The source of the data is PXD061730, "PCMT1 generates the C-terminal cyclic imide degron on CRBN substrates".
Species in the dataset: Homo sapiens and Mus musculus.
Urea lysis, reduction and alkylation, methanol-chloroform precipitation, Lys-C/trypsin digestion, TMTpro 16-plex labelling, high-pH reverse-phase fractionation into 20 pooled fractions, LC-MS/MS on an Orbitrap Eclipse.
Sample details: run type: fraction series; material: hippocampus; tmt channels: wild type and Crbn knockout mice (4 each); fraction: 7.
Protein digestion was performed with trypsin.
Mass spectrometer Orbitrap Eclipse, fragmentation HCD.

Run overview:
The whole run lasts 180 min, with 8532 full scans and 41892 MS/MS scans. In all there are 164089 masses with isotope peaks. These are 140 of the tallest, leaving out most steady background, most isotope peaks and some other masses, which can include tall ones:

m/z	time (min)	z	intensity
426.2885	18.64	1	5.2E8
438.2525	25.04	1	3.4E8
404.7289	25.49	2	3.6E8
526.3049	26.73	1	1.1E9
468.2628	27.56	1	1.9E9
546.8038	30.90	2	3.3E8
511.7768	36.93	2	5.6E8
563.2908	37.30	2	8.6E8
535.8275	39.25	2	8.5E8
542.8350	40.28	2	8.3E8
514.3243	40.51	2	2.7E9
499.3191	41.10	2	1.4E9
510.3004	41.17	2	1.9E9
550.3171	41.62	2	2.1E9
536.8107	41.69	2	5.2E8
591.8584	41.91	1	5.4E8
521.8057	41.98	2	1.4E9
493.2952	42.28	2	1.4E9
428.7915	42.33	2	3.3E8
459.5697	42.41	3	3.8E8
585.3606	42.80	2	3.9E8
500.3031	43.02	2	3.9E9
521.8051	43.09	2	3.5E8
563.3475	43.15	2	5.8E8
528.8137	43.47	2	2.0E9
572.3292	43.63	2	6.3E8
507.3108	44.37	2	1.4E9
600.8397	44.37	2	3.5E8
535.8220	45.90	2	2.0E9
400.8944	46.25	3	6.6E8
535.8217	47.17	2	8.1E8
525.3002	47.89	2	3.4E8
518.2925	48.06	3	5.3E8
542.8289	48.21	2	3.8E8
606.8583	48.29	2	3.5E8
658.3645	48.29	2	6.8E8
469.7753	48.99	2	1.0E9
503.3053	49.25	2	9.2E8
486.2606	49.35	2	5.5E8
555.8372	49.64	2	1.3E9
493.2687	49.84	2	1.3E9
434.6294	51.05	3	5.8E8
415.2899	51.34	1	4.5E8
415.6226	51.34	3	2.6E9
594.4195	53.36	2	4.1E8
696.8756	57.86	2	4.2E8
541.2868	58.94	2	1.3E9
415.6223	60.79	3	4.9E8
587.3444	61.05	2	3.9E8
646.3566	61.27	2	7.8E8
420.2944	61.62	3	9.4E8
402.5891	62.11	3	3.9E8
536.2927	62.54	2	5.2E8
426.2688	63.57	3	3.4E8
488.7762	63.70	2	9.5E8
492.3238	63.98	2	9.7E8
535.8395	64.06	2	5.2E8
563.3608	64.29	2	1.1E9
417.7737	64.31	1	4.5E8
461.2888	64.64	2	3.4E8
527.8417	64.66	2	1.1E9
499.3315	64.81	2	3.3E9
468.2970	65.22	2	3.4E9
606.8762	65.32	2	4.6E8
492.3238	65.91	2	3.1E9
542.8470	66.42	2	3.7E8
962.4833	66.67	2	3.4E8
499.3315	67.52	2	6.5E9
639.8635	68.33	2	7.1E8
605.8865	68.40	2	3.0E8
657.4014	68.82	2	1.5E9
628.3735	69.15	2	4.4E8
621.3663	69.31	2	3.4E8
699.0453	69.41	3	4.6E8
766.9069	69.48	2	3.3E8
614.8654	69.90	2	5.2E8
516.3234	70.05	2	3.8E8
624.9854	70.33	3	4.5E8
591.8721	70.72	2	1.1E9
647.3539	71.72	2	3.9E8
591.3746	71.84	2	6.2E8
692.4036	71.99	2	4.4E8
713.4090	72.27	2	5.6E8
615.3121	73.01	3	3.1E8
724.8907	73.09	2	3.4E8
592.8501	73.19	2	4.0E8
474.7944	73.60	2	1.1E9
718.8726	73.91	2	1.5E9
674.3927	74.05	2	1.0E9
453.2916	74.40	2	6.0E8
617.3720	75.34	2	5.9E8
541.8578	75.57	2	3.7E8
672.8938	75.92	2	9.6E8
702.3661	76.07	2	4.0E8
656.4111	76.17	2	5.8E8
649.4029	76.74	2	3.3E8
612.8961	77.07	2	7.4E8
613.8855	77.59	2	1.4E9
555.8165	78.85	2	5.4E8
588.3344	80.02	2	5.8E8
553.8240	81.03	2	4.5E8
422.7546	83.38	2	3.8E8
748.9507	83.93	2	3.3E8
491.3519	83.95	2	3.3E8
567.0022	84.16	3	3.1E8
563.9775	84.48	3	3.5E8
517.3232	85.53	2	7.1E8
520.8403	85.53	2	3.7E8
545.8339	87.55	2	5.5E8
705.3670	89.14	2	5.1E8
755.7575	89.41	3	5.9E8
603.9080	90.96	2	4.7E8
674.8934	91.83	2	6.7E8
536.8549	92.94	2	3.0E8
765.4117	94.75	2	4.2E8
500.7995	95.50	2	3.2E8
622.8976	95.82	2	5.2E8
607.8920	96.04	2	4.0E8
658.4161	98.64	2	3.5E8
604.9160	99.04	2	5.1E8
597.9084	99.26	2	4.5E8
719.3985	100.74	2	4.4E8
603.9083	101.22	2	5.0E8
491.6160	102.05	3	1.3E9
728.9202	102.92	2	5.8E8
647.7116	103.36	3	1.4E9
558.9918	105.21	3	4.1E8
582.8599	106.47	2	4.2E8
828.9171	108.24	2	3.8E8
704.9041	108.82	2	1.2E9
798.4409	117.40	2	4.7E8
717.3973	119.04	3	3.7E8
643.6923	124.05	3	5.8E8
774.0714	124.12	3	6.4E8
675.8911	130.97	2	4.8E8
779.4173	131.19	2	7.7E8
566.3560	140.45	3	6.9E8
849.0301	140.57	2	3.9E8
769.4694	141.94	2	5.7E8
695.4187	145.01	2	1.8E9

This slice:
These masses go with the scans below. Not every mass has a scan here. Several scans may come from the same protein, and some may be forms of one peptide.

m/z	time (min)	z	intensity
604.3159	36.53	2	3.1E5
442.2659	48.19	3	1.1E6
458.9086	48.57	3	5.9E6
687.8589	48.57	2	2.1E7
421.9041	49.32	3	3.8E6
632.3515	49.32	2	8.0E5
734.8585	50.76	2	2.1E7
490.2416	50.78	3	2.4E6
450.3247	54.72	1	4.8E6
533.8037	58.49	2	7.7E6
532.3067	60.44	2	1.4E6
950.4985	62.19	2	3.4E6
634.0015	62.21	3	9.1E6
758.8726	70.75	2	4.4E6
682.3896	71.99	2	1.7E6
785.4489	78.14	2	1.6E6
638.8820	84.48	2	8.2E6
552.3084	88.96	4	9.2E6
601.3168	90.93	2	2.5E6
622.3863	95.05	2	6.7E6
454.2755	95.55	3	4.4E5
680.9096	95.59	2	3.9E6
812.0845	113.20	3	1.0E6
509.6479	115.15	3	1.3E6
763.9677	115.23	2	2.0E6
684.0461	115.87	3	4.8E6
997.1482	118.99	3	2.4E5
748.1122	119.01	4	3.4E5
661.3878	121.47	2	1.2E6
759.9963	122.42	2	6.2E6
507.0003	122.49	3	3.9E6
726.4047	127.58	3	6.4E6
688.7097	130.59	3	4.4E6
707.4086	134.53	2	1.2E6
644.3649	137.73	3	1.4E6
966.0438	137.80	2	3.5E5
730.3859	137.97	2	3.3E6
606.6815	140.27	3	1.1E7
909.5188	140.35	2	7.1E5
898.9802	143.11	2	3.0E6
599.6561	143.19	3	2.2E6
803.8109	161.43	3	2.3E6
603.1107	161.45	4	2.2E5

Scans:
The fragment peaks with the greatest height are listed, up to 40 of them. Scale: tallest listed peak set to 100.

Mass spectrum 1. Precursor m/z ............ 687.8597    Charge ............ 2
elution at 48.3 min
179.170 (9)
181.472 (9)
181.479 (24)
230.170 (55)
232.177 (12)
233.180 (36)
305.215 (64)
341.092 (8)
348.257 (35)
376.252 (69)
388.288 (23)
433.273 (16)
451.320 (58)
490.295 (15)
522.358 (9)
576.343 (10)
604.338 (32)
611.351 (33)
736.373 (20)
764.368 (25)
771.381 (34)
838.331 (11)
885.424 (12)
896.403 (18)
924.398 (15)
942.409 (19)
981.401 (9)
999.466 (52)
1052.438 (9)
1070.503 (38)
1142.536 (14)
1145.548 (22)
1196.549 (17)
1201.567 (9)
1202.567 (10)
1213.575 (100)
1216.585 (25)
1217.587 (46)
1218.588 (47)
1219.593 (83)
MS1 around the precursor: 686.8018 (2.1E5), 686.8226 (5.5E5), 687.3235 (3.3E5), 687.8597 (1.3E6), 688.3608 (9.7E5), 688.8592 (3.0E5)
Call: (tmtpro)-AGGNC(cam)C(cam)K(tmtpro) 99%
Fragment ions: 451.320 [y1], 611.351 [y2], 771.381 [y3], 885.424 [y4], 999.466 [y6], 376.252 [b1], 433.273 [b2], 490.295 [b3], 604.338 [b4], 764.368 [b5], 924.398 [b6], 348.257 [a1], 576.343 [a4], 736.373 [a5], 896.403 [a6], 305.215 [intact tag]

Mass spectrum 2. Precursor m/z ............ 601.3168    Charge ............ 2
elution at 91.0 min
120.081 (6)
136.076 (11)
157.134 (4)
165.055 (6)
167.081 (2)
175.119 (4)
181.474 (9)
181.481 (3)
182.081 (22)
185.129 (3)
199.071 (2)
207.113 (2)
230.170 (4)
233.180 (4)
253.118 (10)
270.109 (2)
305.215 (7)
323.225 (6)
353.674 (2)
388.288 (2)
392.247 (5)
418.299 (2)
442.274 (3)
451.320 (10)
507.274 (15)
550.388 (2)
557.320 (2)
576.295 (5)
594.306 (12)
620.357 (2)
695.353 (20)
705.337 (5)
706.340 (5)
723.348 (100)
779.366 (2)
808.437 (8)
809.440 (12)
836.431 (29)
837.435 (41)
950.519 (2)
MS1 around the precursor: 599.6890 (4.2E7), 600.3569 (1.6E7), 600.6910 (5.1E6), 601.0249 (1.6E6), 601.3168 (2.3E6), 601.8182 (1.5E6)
Call: (tmtpro)-SDSEIIAY 99%
Fragment ions: 182.081 [y1], 253.118 [y2], 392.247 [b1], 507.274 [b2], 594.306 [b3], 723.348 [b4], 836.431 [b5], 576.295 [b3-H2O], 705.337 [b4-H2O], 695.353 [a4], 808.437 [a5], 157.134 [internal IA-CO], 185.129 [internal IA], 136.076 [Y immonium], 305.215 [intact tag]

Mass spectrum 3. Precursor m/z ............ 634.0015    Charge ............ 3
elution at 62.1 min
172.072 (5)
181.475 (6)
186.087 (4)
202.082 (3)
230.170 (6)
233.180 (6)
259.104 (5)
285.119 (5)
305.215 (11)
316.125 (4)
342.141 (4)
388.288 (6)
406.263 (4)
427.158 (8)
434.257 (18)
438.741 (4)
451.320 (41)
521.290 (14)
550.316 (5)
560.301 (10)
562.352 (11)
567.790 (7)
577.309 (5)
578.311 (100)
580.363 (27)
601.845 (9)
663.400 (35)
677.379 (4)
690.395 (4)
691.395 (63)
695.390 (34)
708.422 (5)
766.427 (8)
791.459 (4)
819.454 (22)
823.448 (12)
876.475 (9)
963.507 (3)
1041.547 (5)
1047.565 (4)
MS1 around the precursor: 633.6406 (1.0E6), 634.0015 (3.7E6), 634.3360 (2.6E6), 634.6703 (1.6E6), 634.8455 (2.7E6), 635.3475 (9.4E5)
Call: (tmtpro)-ESGIQGSNGADEK(tmtpro) 99%
Fragment ions: 451.320 [y1], 580.363 [y2], 695.390 [y3], 766.427 [y4], 823.448 [y5], 434.257 [b1], 521.290 [b2], 578.311 [b3], 691.395 [b4], 819.454 [b5], 876.475 [b6], 963.507 [b7], 562.352 [y2-H2O], 677.379 [y3-H2O], 560.301 [b3-H2O], 406.263 [a1], 550.316 [a3], 663.400 [a4], 791.459 [a5], 172.072 [internal NG], 186.087 [internal QG], 202.082 [internal SN], 259.104 [internal GSN], 316.125 [internal GSNG], 305.215 [intact tag]

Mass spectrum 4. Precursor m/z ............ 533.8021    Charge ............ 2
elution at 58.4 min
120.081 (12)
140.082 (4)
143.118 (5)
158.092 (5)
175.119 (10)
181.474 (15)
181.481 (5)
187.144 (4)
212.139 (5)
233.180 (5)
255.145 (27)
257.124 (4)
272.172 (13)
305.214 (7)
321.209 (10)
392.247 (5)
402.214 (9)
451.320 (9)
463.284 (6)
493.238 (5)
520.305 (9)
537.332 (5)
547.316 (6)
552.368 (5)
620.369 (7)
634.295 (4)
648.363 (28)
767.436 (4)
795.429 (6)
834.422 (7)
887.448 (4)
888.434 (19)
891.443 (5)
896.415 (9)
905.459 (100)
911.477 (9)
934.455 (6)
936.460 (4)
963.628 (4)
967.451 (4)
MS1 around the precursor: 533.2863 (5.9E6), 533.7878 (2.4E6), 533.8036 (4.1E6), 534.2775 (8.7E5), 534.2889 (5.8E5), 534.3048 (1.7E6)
Call: (tmtpro)-SAGQFPR 99%
Fragment ions: 175.119 [y1], 272.172 [y2], 392.247 [b1], 463.284 [b2], 520.305 [b3], 648.363 [b4], 795.429 [b5], 158.092 [y1-NH3], 255.145 [y2-NH3], 402.214 [y3-NH3], 620.369 [a4], 767.436 [a5], 257.124 [internal AGQ], 120.081 [F immonium], 305.214 [intact tag]

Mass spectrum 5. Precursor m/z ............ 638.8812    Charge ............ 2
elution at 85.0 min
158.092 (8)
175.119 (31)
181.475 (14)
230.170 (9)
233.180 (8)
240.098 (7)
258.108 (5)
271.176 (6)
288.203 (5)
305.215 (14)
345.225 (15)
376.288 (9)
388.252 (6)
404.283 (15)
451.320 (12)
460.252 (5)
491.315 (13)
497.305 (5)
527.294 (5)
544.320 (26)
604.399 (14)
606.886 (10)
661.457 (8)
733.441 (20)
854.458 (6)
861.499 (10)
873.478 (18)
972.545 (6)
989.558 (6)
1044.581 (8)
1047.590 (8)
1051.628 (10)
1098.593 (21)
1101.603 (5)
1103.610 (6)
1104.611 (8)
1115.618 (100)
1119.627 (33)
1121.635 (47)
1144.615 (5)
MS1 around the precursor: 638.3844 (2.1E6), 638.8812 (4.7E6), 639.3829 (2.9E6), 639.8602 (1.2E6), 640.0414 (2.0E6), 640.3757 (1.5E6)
Call: (tmtpro)-VSLEQQLR 99%
Fragment ions: 175.119 [y1], 288.203 [y2], 544.320 [y4], 873.478 [y7], 404.283 [b1], 491.315 [b2], 604.399 [b3], 733.441 [b4], 861.499 [b5], 989.558 [b6], 158.092 [y1-NH3], 271.176 [y2-NH3], 527.294 [y4-NH3], 376.288 [a1], 305.215 [intact tag]

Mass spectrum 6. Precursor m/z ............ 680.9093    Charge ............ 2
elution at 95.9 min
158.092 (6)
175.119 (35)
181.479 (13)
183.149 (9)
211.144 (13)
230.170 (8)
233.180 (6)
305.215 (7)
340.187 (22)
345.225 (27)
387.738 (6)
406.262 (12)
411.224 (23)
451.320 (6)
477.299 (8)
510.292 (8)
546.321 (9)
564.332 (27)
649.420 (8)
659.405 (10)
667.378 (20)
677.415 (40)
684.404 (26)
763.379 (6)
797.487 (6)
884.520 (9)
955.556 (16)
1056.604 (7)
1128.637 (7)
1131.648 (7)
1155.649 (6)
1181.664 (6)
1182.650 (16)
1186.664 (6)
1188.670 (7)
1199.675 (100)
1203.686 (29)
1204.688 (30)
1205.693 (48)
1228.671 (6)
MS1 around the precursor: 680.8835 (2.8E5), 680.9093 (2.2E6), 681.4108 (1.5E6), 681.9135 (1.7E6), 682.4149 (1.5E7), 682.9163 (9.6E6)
Call: (tmtpro)-TASIPLEAVR 99%
Fragment ions: 175.119 [y1], 345.225 [y3], 684.404 [y6], 797.487 [y7], 884.520 [y8], 955.556 [y9], 406.262 [b1], 477.299 [b2], 564.332 [b3], 677.415 [b4], 158.092 [y1-NH3], 667.378 [y6-NH3], 546.321 [b3-H2O], 659.405 [b4-H2O], 649.420 [a4], 340.187 [internal PLE], 411.224 [internal PLEA], 510.292 [internal PLEAV], 305.215 [intact tag]

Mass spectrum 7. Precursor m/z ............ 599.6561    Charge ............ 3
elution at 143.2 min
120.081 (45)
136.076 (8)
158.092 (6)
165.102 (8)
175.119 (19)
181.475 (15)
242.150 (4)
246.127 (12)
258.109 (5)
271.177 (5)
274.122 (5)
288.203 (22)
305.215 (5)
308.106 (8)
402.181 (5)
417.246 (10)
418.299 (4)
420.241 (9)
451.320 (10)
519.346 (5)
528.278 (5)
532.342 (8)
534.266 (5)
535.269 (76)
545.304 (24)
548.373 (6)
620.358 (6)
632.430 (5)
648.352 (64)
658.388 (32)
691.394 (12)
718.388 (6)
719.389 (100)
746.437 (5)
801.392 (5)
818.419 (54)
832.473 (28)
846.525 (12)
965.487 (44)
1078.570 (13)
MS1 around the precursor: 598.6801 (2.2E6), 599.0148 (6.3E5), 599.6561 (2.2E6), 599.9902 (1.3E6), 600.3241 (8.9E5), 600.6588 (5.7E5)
Call: (tmtpro)-DDLALFC(cam)LQELR 99%
Fragment ions: 175.119 [y1], 288.203 [y2], 417.246 [y3], 545.304 [y4], 658.388 [y5], 818.419 [y6], 965.487 [y7], 1078.570 [y8], 420.241 [b1], 535.269 [b2], 648.352 [b3], 719.389 [b4], 832.473 [b5], 158.092 [y1-NH3], 271.177 [y2-NH3], 528.278 [y4-NH3], 801.392 [y6-NH3], 620.358 [a3], 691.394 [a4], 242.150 [internal LQ], 246.127 [internal C(cam)L-CO], 258.109 [internal QE], 274.122 [internal C(cam)L], 308.106 [internal FC(cam)], 402.181 [internal C(cam)LQ], 120.081 [F immonium], 305.215 [intact tag]

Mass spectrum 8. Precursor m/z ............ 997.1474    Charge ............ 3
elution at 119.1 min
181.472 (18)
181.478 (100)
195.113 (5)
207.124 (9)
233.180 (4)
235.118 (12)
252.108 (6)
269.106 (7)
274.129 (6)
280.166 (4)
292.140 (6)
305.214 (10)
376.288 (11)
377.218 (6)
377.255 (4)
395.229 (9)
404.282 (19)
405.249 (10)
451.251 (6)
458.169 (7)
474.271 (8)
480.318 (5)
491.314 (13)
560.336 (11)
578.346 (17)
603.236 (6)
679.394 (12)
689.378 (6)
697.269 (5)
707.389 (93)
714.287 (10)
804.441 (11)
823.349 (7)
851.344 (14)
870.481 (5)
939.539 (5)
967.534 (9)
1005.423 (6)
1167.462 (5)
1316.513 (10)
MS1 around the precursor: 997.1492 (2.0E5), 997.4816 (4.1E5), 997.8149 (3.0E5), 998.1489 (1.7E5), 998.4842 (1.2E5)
Call: (tmtpro)-VSSEPPPLSLAGPHPGMGDAANHMGQM 90%
Fragment ions: 603.236 [y5], 1316.513 [y13], 404.282 [b1], 491.314 [b2], 578.346 [b3], 707.389 [b4], 804.441 [b5], 560.336 [b3-H2O], 689.378 [b4-H2O], 376.288 [a1], 679.394 [a4], 292.140 [internal GPH], 395.229 [internal PPLS], 405.249 [internal PPPL], 458.169 [internal PGMGD], 305.214 [intact tag]

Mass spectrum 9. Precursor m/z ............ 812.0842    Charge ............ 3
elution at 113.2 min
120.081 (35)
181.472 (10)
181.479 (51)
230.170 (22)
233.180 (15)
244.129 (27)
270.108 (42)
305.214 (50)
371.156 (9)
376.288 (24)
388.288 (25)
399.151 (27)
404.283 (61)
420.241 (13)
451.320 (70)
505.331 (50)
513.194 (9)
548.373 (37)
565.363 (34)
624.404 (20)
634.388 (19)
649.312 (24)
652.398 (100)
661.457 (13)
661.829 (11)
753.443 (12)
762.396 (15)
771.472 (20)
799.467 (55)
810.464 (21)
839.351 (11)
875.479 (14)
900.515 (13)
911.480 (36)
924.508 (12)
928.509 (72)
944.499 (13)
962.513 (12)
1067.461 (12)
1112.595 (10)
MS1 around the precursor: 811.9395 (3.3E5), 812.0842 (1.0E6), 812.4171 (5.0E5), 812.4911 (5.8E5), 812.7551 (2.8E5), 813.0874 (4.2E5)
Call: (tmtpro)-VTFFEPSPGDENGTSNK(tmtpro) 99%
Fragment ions: 451.320 [y1], 565.363 [y2], 753.443 [y4], 810.464 [y5], 924.508 [y6], 661.829 [y10++], 404.283 [b1], 505.331 [b2], 652.398 [b3], 799.467 [b4], 928.509 [b5], 1112.595 [b7], 634.388 [b3-H2O], 376.288 [a1], 624.404 [a3], 771.472 [a4], 900.515 [a5], 270.108 [internal PGD], 399.151 [internal PGDE], 513.194 [internal PGDEN], 120.081 [F immonium], 305.214 [intact tag]

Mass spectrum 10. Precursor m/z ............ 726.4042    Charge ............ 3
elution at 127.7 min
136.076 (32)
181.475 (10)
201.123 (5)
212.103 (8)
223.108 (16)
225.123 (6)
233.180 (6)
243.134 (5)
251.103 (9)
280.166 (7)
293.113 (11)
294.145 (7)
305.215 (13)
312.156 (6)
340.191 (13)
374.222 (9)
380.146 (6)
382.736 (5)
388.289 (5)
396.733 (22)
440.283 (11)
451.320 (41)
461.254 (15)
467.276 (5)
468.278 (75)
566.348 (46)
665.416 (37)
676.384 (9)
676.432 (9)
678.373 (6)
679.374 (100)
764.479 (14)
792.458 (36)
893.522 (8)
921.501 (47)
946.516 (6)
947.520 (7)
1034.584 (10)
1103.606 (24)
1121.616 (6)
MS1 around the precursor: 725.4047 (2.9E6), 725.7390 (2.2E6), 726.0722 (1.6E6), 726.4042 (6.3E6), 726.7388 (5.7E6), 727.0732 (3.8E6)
Call: (tmtpro)-YPNIELSYEVVDK(tmtpro) 99%
Fragment ions: 451.320 [y1], 566.348 [y2], 665.416 [y3], 764.479 [y4], 893.522 [y5], 468.278 [b1], 679.374 [b3], 792.458 [b4], 921.501 [b5], 1034.584 [b6], 1121.616 [b7], 1103.606 [b7-H2O], 440.283 [a1], 201.123 [internal LS], 212.103 [internal PN], 223.108 [internal SY-CO], 225.123 [internal IE-H2O], 243.134 [internal IE], 251.103 [internal SY], 293.113 [internal YE], 380.146 [internal SYE], 136.076 [Y immonium], 305.215 [intact tag]

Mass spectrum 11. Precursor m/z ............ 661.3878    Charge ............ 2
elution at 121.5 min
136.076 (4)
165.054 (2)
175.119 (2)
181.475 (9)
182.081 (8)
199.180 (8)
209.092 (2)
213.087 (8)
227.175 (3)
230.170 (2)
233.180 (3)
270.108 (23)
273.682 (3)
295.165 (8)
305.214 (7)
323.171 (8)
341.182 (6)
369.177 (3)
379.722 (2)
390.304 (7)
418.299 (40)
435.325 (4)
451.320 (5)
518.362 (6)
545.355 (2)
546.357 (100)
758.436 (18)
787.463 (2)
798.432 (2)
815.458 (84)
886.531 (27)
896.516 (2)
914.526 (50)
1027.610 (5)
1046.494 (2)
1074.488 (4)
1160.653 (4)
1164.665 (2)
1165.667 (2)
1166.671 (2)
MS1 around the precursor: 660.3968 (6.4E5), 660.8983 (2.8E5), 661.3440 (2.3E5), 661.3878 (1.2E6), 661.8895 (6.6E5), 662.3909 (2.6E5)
Call: (tmtpro)-LQPDGVILY 99%
Fragment ions: 182.081 [y1], 295.165 [y2], 418.299 [b1], 546.357 [b2], 758.436 [b4], 815.458 [b5], 914.526 [b6], 1027.610 [b7], 798.432 [b5-NH3], 896.516 [b6-H2O], 390.304 [a1], 518.362 [a2], 787.463 [a5], 886.531 [a6], 199.180 [internal IL-CO], 213.087 [internal PD], 227.175 [internal IL], 270.108 [internal PDG], 369.177 [internal PDGV], 136.076 [Y immonium], 305.214 [intact tag]

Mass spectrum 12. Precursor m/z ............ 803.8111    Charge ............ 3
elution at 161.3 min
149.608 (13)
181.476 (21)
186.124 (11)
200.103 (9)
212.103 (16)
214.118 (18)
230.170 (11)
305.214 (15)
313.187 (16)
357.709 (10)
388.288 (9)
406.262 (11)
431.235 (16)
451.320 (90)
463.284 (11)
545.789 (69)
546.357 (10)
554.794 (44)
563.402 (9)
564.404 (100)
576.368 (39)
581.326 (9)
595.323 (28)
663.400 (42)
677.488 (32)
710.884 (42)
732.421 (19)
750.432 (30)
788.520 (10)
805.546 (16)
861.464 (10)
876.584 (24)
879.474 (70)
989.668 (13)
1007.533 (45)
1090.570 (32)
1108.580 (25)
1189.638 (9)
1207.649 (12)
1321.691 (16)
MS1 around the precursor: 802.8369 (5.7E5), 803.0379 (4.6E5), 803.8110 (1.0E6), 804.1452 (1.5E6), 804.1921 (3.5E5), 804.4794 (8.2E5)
Call: (tmtpro)-TGLSSEQTVNVLAQILK(tmtpro) 99%
Fragment ions: 451.320 [y1], 564.404 [y2], 677.488 [y3], 805.546 [y4], 876.584 [y5], 989.668 [y6], 406.262 [b1], 463.284 [b2], 576.368 [b3], 663.400 [b4], 750.432 [b5], 879.474 [b6], 1007.533 [b7], 1108.580 [b8], 1207.649 [b9], 1321.691 [b10], 788.520 [y4-NH3], 732.421 [b5-H2O], 861.464 [b6-H2O], 1090.570 [b8-H2O], 1189.638 [b9-H2O], 186.124 [internal VN-CO], 200.103 [internal AQ], 214.118 [internal VN], 313.187 [internal VNV], 305.214 [intact tag]

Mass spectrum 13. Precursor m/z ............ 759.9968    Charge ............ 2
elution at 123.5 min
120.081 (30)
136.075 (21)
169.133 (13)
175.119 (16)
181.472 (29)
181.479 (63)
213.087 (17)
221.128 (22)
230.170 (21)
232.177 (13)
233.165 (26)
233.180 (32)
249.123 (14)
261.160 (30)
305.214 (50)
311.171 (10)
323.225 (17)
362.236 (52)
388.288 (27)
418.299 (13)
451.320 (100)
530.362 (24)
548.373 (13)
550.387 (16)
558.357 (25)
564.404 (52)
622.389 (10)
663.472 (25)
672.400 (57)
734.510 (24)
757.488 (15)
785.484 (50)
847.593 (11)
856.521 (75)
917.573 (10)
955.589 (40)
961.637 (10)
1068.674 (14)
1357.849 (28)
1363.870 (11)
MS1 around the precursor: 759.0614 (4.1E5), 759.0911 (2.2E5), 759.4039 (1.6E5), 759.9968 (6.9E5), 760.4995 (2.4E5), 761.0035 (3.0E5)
Call: (tmtpro)-GPVNLAVLK(tmtpro) 99%
Fragment ions: 451.320 [y1], 564.404 [y2], 663.472 [y3], 734.510 [y4], 847.593 [y5], 961.637 [y6], 362.236 [b1], 558.357 [b3], 672.400 [b4], 785.484 [b5], 856.521 [b6], 955.589 [b7], 1068.674 [b8], 530.362 [a3], 757.488 [a5], 311.171 [internal PVN], 305.214 [intact tag]

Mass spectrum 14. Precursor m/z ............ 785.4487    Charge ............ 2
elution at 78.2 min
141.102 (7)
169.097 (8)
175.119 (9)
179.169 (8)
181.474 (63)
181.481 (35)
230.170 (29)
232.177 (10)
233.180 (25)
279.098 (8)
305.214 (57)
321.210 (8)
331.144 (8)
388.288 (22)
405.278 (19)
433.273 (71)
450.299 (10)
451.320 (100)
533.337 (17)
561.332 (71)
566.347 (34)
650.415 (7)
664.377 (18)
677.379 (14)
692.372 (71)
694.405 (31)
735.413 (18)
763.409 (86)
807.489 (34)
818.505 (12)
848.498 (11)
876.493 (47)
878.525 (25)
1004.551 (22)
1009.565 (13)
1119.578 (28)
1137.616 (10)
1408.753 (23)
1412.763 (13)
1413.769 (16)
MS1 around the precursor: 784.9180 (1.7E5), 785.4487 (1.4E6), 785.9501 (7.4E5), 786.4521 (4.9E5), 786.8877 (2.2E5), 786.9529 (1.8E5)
Call: (tmtpro)-QQMALQDK(tmtpro) 99%
Fragment ions: 451.320 [y1], 566.347 [y2], 694.405 [y3], 807.489 [y4], 878.525 [y5], 1009.565 [y6], 1137.616 [y7], 433.273 [b1], 561.332 [b2], 692.372 [b3], 763.409 [b4], 876.493 [b5], 1004.551 [b6], 1119.578 [b7], 677.379 [y3-NH3], 405.278 [a1], 533.337 [a2], 664.377 [a3], 735.413 [a4], 848.498 [a5], 331.144 [internal QMA], 305.214 [intact tag]

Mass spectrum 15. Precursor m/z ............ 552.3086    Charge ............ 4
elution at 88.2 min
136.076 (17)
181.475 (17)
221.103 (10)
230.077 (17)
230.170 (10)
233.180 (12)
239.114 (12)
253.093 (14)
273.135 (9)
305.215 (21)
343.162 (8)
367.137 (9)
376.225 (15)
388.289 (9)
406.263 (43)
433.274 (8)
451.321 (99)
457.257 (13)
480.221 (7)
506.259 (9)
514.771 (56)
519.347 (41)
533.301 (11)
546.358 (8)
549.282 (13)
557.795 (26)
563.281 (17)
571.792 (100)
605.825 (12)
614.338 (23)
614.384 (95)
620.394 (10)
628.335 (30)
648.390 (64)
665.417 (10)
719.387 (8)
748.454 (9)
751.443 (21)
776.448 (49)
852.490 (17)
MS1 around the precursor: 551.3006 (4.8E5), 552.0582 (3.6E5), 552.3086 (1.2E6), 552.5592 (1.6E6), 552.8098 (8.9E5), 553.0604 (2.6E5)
Call: (tmtpro)-TLEQHDNIVTHYK(tmtpro) 99%
Fragment ions: 451.321 [y1], 614.384 [y2], 751.443 [y3], 376.225 [y3++], 852.490 [y4], 406.263 [b1], 519.347 [b2], 648.390 [b3], 776.448 [b4], 457.257 [b5++], 514.771 [b6++], 571.792 [b7++], 628.335 [b8++], 506.259 [b6-NH3++], 563.281 [b7-NH3++], 719.387 [b10-H2O++], 620.394 [a3], 748.454 [a4], 221.103 [internal TH-H2O], 230.077 [internal DN], 239.114 [internal TH], 253.093 [internal HD], 343.162 [internal DNI], 367.137 [internal HDN], 480.221 [internal HDNI], 136.076 [Y immonium], 305.215 [intact tag]

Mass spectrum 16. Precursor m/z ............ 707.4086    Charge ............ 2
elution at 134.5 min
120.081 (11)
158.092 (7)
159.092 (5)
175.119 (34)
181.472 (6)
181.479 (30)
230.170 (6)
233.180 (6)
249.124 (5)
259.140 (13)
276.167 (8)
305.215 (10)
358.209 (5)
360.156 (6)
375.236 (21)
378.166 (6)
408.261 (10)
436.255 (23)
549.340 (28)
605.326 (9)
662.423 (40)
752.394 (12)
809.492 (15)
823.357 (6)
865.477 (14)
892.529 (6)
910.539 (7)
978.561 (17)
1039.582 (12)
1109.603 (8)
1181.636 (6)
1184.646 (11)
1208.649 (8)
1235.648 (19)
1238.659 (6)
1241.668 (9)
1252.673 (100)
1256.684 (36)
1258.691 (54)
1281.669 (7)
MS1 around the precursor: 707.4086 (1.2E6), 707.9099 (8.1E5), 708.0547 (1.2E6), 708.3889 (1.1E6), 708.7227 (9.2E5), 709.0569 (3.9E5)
Call: (tmtpro)-MLLFTEVTR 99%
Fragment ions: 175.119 [y1], 276.167 [y2], 375.236 [y3], 605.326 [y5], 752.394 [y6], 865.477 [y7], 978.561 [y8], 436.255 [b1], 549.340 [b2], 662.423 [b3], 809.492 [b4], 910.539 [b5], 1039.582 [b6], 158.092 [y1-NH3], 259.140 [y2-NH3], 358.209 [y3-NH3], 892.529 [b5-H2O], 408.261 [a1], 249.124 [internal FT], 360.156 [internal FTE-H2O], 378.166 [internal FTE], 120.081 [F immonium], 305.215 [intact tag]

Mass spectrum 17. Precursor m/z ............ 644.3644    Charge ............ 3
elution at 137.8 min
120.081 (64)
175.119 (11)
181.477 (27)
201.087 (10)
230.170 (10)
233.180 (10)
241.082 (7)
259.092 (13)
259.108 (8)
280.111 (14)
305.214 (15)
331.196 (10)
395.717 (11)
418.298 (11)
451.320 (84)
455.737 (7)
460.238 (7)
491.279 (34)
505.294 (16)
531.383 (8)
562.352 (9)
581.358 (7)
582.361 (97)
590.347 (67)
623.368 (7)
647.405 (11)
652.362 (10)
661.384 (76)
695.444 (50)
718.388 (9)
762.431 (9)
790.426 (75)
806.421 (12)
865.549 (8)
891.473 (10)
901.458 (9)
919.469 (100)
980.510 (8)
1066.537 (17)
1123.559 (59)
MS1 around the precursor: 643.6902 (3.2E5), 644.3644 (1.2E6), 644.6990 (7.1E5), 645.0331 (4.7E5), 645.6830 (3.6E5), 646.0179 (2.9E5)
Call: (tmtpro)-GEVAEEFGIIMK(tmtpro) 99%
Fragment ions: 451.320 [y1], 582.361 [y2], 695.444 [y3], 865.549 [y5], 491.279 [b2], 590.347 [b3], 661.384 [b4], 790.426 [b5], 919.469 [b6], 1066.537 [b7], 1123.559 [b8], 901.458 [b6-H2O], 562.352 [a3], 762.431 [a5], 891.473 [a6], 201.087 [internal AE], 241.082 [internal EE-H2O], 259.092 [internal EE], 120.081 [F immonium], 305.214 [intact tag]

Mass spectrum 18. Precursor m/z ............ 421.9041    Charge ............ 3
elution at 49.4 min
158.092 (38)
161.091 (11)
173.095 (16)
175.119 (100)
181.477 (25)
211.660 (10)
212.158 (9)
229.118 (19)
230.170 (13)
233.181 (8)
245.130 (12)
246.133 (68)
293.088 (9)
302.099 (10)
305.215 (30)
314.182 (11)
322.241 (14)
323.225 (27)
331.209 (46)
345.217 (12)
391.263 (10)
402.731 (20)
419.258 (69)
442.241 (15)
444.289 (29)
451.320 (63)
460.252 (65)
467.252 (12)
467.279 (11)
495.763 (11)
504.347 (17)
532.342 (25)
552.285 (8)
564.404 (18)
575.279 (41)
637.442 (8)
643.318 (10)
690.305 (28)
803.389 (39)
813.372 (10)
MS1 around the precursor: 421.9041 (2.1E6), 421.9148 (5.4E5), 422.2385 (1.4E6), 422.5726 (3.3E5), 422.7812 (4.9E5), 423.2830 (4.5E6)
Call: (tmtpro)-RLDDEGVR 99%
Fragment ions: 175.119 [y1], 331.209 [y3], 460.252 [y4], 575.279 [y5], 690.305 [y6], 803.389 [y7], 345.217 [b3++], 402.731 [b4++], 467.252 [b5++], 495.763 [b6++], 158.092 [y1-NH3], 314.182 [y3-NH3], 442.241 [y4-H2O], 229.118 [internal LD], 302.099 [internal DEG], 305.215 [intact tag]

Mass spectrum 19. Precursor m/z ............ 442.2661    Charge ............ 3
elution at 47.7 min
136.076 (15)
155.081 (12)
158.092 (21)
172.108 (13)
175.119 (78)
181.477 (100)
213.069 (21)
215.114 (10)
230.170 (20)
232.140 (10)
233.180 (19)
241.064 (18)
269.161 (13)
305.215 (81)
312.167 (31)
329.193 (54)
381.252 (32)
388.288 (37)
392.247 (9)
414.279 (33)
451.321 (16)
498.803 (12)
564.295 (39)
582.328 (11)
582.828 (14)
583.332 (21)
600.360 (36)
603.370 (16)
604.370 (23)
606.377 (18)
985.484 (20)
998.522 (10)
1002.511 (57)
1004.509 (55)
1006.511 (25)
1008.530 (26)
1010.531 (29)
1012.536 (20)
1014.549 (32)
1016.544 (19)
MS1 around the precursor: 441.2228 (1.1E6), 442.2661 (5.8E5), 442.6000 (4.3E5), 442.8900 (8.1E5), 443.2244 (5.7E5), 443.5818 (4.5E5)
Call: (tmtpro)-SGDK(tmtpro)PGR 98%
Fragment ions: 175.119 [y1], 232.140 [y2], 329.193 [y3], 381.252 [y4++], 392.247 [b1], 564.295 [b3], 498.803 [b4++], 158.092 [y1-NH3], 215.114 [y2-NH3], 312.167 [y3-NH3], 305.215 [intact tag]

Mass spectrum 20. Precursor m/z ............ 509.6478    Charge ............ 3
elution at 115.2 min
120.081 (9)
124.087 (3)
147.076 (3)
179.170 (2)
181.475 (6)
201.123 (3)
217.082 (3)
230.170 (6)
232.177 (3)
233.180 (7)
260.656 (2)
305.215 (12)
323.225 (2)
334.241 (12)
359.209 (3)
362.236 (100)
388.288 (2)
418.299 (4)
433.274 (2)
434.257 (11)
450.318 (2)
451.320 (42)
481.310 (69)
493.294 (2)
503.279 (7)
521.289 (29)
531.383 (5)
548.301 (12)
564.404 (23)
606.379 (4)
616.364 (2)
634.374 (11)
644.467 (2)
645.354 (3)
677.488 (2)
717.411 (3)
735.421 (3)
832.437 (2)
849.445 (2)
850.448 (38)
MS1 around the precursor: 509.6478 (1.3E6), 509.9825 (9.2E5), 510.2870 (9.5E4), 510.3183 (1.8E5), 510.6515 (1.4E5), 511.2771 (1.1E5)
Call: (tmtpro)-ESITDIIK(tmtpro) 99%
Fragment ions: 451.320 [y1], 564.404 [y2], 677.488 [y3], 434.257 [b1], 521.289 [b2], 634.374 [b3], 735.421 [b4], 850.448 [b5], 503.279 [b2-H2O], 616.364 [b3-H2O], 717.411 [b4-H2O], 832.437 [b5-H2O], 493.294 [a2], 606.379 [a3], 305.215 [intact tag]

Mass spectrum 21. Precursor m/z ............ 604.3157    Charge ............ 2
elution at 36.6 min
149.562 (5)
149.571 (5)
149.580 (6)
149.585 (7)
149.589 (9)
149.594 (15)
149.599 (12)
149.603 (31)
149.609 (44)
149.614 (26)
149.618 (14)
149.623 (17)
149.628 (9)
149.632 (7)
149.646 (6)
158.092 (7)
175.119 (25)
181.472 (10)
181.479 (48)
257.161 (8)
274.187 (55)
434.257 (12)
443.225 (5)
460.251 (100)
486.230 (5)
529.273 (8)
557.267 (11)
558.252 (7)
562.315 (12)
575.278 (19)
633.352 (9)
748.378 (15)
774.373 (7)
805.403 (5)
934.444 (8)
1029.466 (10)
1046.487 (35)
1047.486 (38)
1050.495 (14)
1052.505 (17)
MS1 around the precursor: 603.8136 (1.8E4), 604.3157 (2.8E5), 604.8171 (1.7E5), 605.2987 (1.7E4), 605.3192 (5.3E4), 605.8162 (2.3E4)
Call: (tmtpro)-EQAN(deam)GEVR 99%
Fragment ions: 175.119 [y1], 274.187 [y2], 460.251 [y4], 575.278 [y5], 774.373 [y7], 434.257 [b1], 562.315 [b2], 633.352 [b3], 748.378 [b4], 805.403 [b5], 934.444 [b6], 158.092 [y1-NH3], 257.161 [y2-NH3], 443.225 [y4-NH3], 557.267 [y5-H2O], 558.252 [y5-NH3]

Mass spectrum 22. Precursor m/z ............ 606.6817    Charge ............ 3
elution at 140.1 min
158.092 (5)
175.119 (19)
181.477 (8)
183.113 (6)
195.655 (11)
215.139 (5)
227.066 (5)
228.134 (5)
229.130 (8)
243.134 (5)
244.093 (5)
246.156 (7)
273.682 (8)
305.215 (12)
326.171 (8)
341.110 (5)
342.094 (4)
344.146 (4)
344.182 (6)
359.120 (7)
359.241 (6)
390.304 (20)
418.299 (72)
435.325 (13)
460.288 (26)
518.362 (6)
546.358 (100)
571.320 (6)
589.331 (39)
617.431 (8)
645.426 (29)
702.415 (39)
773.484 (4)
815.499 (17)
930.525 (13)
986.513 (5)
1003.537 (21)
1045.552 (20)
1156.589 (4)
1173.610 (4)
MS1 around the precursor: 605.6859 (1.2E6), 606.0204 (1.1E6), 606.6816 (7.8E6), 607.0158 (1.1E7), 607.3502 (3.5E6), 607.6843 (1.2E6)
Call: (tmtpro)-IQVQDDLLETLAR 99%
Fragment ions: 175.119 [y1], 246.156 [y2], 359.241 [y3], 460.288 [y4], 589.331 [y5], 702.415 [y6], 815.499 [y7], 930.525 [y8], 1045.552 [y9], 1173.610 [y10], 418.299 [b1], 546.358 [b2], 645.426 [b3], 773.484 [b4], 1003.537 [b6], 158.092 [y1-NH3], 229.130 [y2-NH3], 571.320 [y5-H2O], 1156.589 [y10-NH3], 986.513 [b6-NH3], 390.304 [a1], 518.362 [a2], 617.431 [a3], 215.139 [internal TL], 228.134 [internal QV], 243.134 [internal LE], 244.093 [internal QD], 326.171 [internal LET-H2O], 344.146 [internal DDL], 344.182 [internal LET], 359.120 [internal QDD], 305.215 [intact tag]

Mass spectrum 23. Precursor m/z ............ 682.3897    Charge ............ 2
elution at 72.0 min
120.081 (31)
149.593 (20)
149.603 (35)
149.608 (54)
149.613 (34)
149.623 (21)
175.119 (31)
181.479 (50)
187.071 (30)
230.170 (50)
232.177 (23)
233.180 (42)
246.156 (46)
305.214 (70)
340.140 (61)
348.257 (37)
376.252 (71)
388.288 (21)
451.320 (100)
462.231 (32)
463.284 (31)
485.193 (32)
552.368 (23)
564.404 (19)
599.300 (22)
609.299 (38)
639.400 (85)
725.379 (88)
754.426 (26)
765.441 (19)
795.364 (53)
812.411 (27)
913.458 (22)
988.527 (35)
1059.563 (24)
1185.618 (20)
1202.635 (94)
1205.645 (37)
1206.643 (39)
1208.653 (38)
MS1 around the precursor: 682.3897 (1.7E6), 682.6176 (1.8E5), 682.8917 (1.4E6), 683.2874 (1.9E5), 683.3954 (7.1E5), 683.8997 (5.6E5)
Call: (tmtpro)-ASFDSTK(tmtpro) 99%
Fragment ions: 451.320 [y1], 552.368 [y2], 639.400 [y3], 754.426 [y4], 988.527 [y6], 376.252 [b1], 463.284 [b2], 725.379 [b4], 812.411 [b5], 913.458 [b6], 348.257 [a1], 120.081 [F immonium], 305.214 [intact tag]

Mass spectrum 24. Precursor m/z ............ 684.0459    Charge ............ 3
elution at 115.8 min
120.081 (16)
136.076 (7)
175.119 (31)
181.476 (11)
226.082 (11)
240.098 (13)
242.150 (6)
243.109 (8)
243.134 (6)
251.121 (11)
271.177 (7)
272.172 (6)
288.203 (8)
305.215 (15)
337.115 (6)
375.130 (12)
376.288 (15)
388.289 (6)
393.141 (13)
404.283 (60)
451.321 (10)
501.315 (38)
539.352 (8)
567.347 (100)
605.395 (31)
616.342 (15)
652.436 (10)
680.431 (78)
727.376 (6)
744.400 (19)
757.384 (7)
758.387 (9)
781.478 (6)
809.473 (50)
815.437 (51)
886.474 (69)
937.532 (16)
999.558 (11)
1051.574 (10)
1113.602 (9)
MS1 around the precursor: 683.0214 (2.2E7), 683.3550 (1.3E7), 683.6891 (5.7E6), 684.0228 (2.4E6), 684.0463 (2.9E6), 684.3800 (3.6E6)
Call: (tmtpro)-VYLEQNLAAQDNVLR 99%
Fragment ions: 175.119 [y1], 288.203 [y2], 501.315 [y4], 616.342 [y5], 744.400 [y6], 815.437 [y7], 886.474 [y8], 999.558 [y9], 1113.602 [y10], 404.283 [b1], 567.347 [b2], 680.431 [b3], 809.473 [b4], 937.532 [b5], 1051.574 [b6], 271.177 [y2-NH3], 727.376 [y6-NH3], 376.288 [a1], 539.352 [a2], 652.436 [a3], 781.478 [a4], 243.109 [internal QN], 243.134 [internal LE], 136.076 [Y immonium], 305.215 [intact tag]

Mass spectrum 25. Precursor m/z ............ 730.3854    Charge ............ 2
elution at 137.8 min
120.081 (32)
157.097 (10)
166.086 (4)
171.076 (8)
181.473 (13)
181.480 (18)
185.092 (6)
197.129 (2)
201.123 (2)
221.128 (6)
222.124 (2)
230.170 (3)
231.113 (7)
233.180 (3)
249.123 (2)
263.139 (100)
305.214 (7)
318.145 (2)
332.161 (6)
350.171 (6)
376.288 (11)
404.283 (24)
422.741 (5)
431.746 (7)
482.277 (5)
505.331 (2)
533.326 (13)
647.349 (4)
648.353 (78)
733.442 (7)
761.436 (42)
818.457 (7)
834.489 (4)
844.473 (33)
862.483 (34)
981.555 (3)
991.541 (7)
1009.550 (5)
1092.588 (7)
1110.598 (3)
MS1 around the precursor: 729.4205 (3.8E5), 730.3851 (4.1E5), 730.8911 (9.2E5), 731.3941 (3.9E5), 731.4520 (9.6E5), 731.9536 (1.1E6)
Call: (tmtpro)-VEDLTFTSPF 99%
Fragment ions: 166.086 [y1], 263.139 [y2], 350.171 [y3], 404.283 [b1], 533.326 [b2], 648.353 [b3], 761.436 [b4], 862.483 [b5], 1009.550 [b6], 1110.598 [b7], 332.161 [y3-H2O], 844.473 [b5-H2O], 991.541 [b6-H2O], 1092.588 [b7-H2O], 376.288 [a1], 505.331 [a2], 733.442 [a4], 834.489 [a5], 981.555 [a6], 157.097 [internal SP-CO], 185.092 [internal SP], 221.128 [internal TF-CO], 231.113 [internal TF-H2O], 249.123 [internal TF], 120.081 [F immonium], 305.214 [intact tag]

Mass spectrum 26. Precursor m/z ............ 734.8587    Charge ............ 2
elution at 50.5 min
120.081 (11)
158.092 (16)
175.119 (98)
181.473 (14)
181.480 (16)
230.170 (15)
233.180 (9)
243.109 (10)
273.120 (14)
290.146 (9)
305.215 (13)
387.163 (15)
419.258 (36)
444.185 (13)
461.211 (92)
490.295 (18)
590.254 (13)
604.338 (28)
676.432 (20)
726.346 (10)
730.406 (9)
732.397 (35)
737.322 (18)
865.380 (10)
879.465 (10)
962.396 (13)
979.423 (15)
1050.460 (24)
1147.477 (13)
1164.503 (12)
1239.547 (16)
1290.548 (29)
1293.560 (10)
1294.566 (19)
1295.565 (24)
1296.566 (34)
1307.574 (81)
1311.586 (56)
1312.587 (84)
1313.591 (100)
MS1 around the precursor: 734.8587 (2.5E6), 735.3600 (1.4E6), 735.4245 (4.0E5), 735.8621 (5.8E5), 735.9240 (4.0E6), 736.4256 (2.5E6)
Call: (tmtpro)-NANQFEGNDR 99%
Fragment ions: 175.119 [y1], 290.146 [y2], 461.211 [y4], 590.254 [y5], 737.322 [y6], 865.380 [y7], 979.423 [y8], 1050.460 [y9], 419.258 [b1], 490.295 [b2], 604.338 [b3], 732.397 [b4], 879.465 [b5], 158.092 [y1-NH3], 273.120 [y2-NH3], 387.163 [y3-NH3], 444.185 [y4-NH3], 962.396 [y8-NH3], 726.346 [precursor-NH3++], 243.109 [internal NQ], 120.081 [F immonium], 305.215 [intact tag]

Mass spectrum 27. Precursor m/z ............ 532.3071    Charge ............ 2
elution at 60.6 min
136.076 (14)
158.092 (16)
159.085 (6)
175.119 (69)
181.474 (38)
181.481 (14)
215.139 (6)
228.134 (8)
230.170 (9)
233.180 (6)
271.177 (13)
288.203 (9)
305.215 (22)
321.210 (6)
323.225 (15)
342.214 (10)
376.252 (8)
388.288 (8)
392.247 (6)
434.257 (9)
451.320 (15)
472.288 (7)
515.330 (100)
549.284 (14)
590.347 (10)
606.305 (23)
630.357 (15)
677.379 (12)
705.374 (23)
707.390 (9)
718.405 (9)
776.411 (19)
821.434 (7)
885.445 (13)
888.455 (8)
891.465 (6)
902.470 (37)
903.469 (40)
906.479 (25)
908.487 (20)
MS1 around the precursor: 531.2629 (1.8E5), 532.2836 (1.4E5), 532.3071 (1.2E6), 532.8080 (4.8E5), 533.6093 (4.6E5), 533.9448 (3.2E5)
Call: (tmtpro)-EDGVALR 99%
Fragment ions: 175.119 [y1], 288.203 [y2], 515.330 [y5], 630.357 [y6], 434.257 [b1], 549.284 [b2], 606.305 [b3], 705.374 [b4], 776.411 [b5], 158.092 [y1-NH3], 271.177 [y2-NH3], 342.214 [y3-NH3], 677.379 [a4], 228.134 [internal GVA], 305.215 [intact tag]

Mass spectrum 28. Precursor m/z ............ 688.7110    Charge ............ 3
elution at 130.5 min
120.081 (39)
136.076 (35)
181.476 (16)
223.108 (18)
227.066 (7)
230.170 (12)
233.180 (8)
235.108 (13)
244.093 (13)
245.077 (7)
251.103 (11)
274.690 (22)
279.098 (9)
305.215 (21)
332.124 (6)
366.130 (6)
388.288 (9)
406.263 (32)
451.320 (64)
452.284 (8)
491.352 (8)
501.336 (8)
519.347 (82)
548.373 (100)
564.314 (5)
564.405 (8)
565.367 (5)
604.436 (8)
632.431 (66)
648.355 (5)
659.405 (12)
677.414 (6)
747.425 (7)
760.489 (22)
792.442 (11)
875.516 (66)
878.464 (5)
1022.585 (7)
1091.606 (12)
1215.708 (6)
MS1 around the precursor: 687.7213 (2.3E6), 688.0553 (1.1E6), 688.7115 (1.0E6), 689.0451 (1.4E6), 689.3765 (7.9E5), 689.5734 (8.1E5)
Call: (tmtpro)-TLLQDFSYDEPK(tmtpro) 99%
Fragment ions: 451.320 [y1], 548.373 [y2], 274.690 [y2++], 677.414 [y3], 792.442 [y4], 406.263 [b1], 519.347 [b2], 632.431 [b3], 760.489 [b4], 875.516 [b5], 1022.585 [b6], 659.405 [y3-H2O], 501.336 [b2-H2O], 1091.606 [b7-H2O], 491.352 [a2], 604.436 [a3], 223.108 [internal SY-CO], 227.066 [internal DE-H2O], 235.108 [internal FS], 244.093 [internal QD], 245.077 [internal DE], 251.103 [internal SY], 279.098 [internal YD], 366.130 [internal SYD], 120.081 [F immonium], 136.076 [Y immonium], 305.215 [intact tag]

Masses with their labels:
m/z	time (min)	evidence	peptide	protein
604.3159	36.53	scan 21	(tmtpro)-EQAN(deam)GEVR	Crebbp (or a close relative)
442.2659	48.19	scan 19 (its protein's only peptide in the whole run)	(tmtpro)-SGDK(tmtpro)PGR	Crtc3 (rests on one peptide)
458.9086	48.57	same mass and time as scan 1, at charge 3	(tmtpro)-AGGNC(cam)C(cam)K(tmtpro)	Adam11
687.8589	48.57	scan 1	(tmtpro)-AGGNC(cam)C(cam)K(tmtpro)	Adam11
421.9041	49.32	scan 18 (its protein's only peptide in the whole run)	(tmtpro)-RLDDEGVR	Upf3b (rests on one peptide)
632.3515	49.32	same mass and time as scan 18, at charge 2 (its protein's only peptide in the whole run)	(tmtpro)-RLDDEGVR	Upf3b (rests on one peptide)
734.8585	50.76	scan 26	(tmtpro)-NANQFEGNDR	Gria1
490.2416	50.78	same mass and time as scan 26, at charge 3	(tmtpro)-NANQFEGNDR	Gria1
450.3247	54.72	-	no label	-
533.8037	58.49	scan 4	(tmtpro)-SAGQFPR	Gabrd
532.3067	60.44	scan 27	(tmtpro)-EDGVALR	Tcf4
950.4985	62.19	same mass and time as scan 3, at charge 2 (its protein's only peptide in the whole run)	(tmtpro)-ESGIQGSNGADEK(tmtpro)	Slc39a12 (rests on one peptide)
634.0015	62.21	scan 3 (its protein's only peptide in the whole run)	(tmtpro)-ESGIQGSNGADEK(tmtpro)	Slc39a12 (rests on one peptide)
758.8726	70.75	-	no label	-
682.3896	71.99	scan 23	(tmtpro)-ASFDSTK(tmtpro)	Snrnp27
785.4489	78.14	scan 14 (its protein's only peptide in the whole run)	(tmtpro)-QQMALQDK(tmtpro)	Uvrag (rests on one peptide)
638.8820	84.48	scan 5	(tmtpro)-VSLEQQLR	Ptpn23
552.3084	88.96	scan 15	(tmtpro)-TLEQHDNIVTHYK(tmtpro)	Uso1
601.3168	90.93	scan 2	(tmtpro)-SDSEIIAY	Uso1
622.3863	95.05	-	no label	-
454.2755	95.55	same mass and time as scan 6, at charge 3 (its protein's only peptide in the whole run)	(tmtpro)-TASIPLEAVR	Mrpl38 (rests on one peptide)
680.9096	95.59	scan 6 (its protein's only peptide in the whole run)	(tmtpro)-TASIPLEAVR	Mrpl38 (rests on one peptide)
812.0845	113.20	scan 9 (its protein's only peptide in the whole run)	(tmtpro)-VTFFEPSPGDENGTSNK(tmtpro)	Stau1 (rests on one peptide)
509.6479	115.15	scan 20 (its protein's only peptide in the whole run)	(tmtpro)-ESITDIIK(tmtpro)	Prpf18 (rests on one peptide)
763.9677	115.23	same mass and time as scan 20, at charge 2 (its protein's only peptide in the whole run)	(tmtpro)-ESITDIIK(tmtpro)	Prpf18 (rests on one peptide)
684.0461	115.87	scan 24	(tmtpro)-VYLEQNLAAQDNVLR	Ptpn23
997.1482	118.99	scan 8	(tmtpro)-VSSEPPPLSLAGPHPGMGDAANHMGQM	Tcf4
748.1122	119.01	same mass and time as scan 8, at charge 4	(tmtpro)-VSSEPPPLSLAGPHPGMGDAANHMGQM	Tcf4
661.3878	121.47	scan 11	(tmtpro)-LQPDGVILY	Gabrd
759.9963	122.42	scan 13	(tmtpro)-GPVNLAVLK(tmtpro)	Gria1
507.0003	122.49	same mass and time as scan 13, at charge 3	(tmtpro)-GPVNLAVLK(tmtpro)	Gria1
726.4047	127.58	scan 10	(tmtpro)-YPNIELSYEVVDK(tmtpro)	Snrnp200
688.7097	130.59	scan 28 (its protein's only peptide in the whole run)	(tmtpro)-TLLQDFSYDEPK(tmtpro)	Acap3 (rests on one peptide)
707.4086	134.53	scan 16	(tmtpro)-MLLFTEVTR	Gdi2
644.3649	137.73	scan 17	(tmtpro)-GEVAEEFGIIMK(tmtpro)	Usp8
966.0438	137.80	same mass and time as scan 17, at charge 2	(tmtpro)-GEVAEEFGIIMK(tmtpro)	Usp8
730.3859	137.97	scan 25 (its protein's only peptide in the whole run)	(tmtpro)-VEDLTFTSPF	Prmt1 (rests on one peptide)
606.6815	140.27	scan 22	(tmtpro)-IQVQDDLLETLAR	Adam11
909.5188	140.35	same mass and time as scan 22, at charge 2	(tmtpro)-IQVQDDLLETLAR	Adam11
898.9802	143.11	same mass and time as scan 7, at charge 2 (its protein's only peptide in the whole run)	(tmtpro)-DDLALFC(cam)LQELR	Emc2 (rests on one peptide)
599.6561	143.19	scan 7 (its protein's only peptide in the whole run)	(tmtpro)-DDLALFC(cam)LQELR	Emc2 (rests on one peptide)
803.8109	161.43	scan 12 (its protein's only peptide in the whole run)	(tmtpro)-TGLSSEQTVNVLAQILK(tmtpro)	Gtf2f1 (rests on one peptide)
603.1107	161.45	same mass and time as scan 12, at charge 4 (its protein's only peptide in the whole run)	(tmtpro)-TGLSSEQTVNVLAQILK(tmtpro)	Gtf2f1 (rests on one peptide)

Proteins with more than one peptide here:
- Scans 1 and 22: 2 peptides of Disintegrin and metalloproteinase domain-containing protein 11 (Adam11, Q9R1V4). These scans cover residues 303-315 and 473-479 of its 773 residues.
- Scans 2 and 15: 2 peptides of General vesicular transport factor p115 (Uso1, Q9Z1Z0). These scans cover residues 74-81 and 644-656 of its 959 residues.
- Scans 4 and 11: 2 peptides of Gamma-aminobutyric acid receptor subunit delta (Gabrd, P22933). These scans cover residues 146-154 and 230-236 of its 449 residues.
- Scans 5 and 24: 2 peptides of Tyrosine-protein phosphatase non-receptor type 23 (Ptpn23, Q6PB44). These scans cover residues 573-580 and 616-630 of its 1692 residues.
- Scans 8 and 27: 2 peptides of Transcription factor 4 (Tcf4, Q60722). These scans cover residues 455-461 and 644-670 of its 670 residues.
- Scans 13 and 26: 2 peptides of Glutamate receptor 1 (Gria1, P23818). These scans cover residues 425-434 and 758-766 of its 907 residues.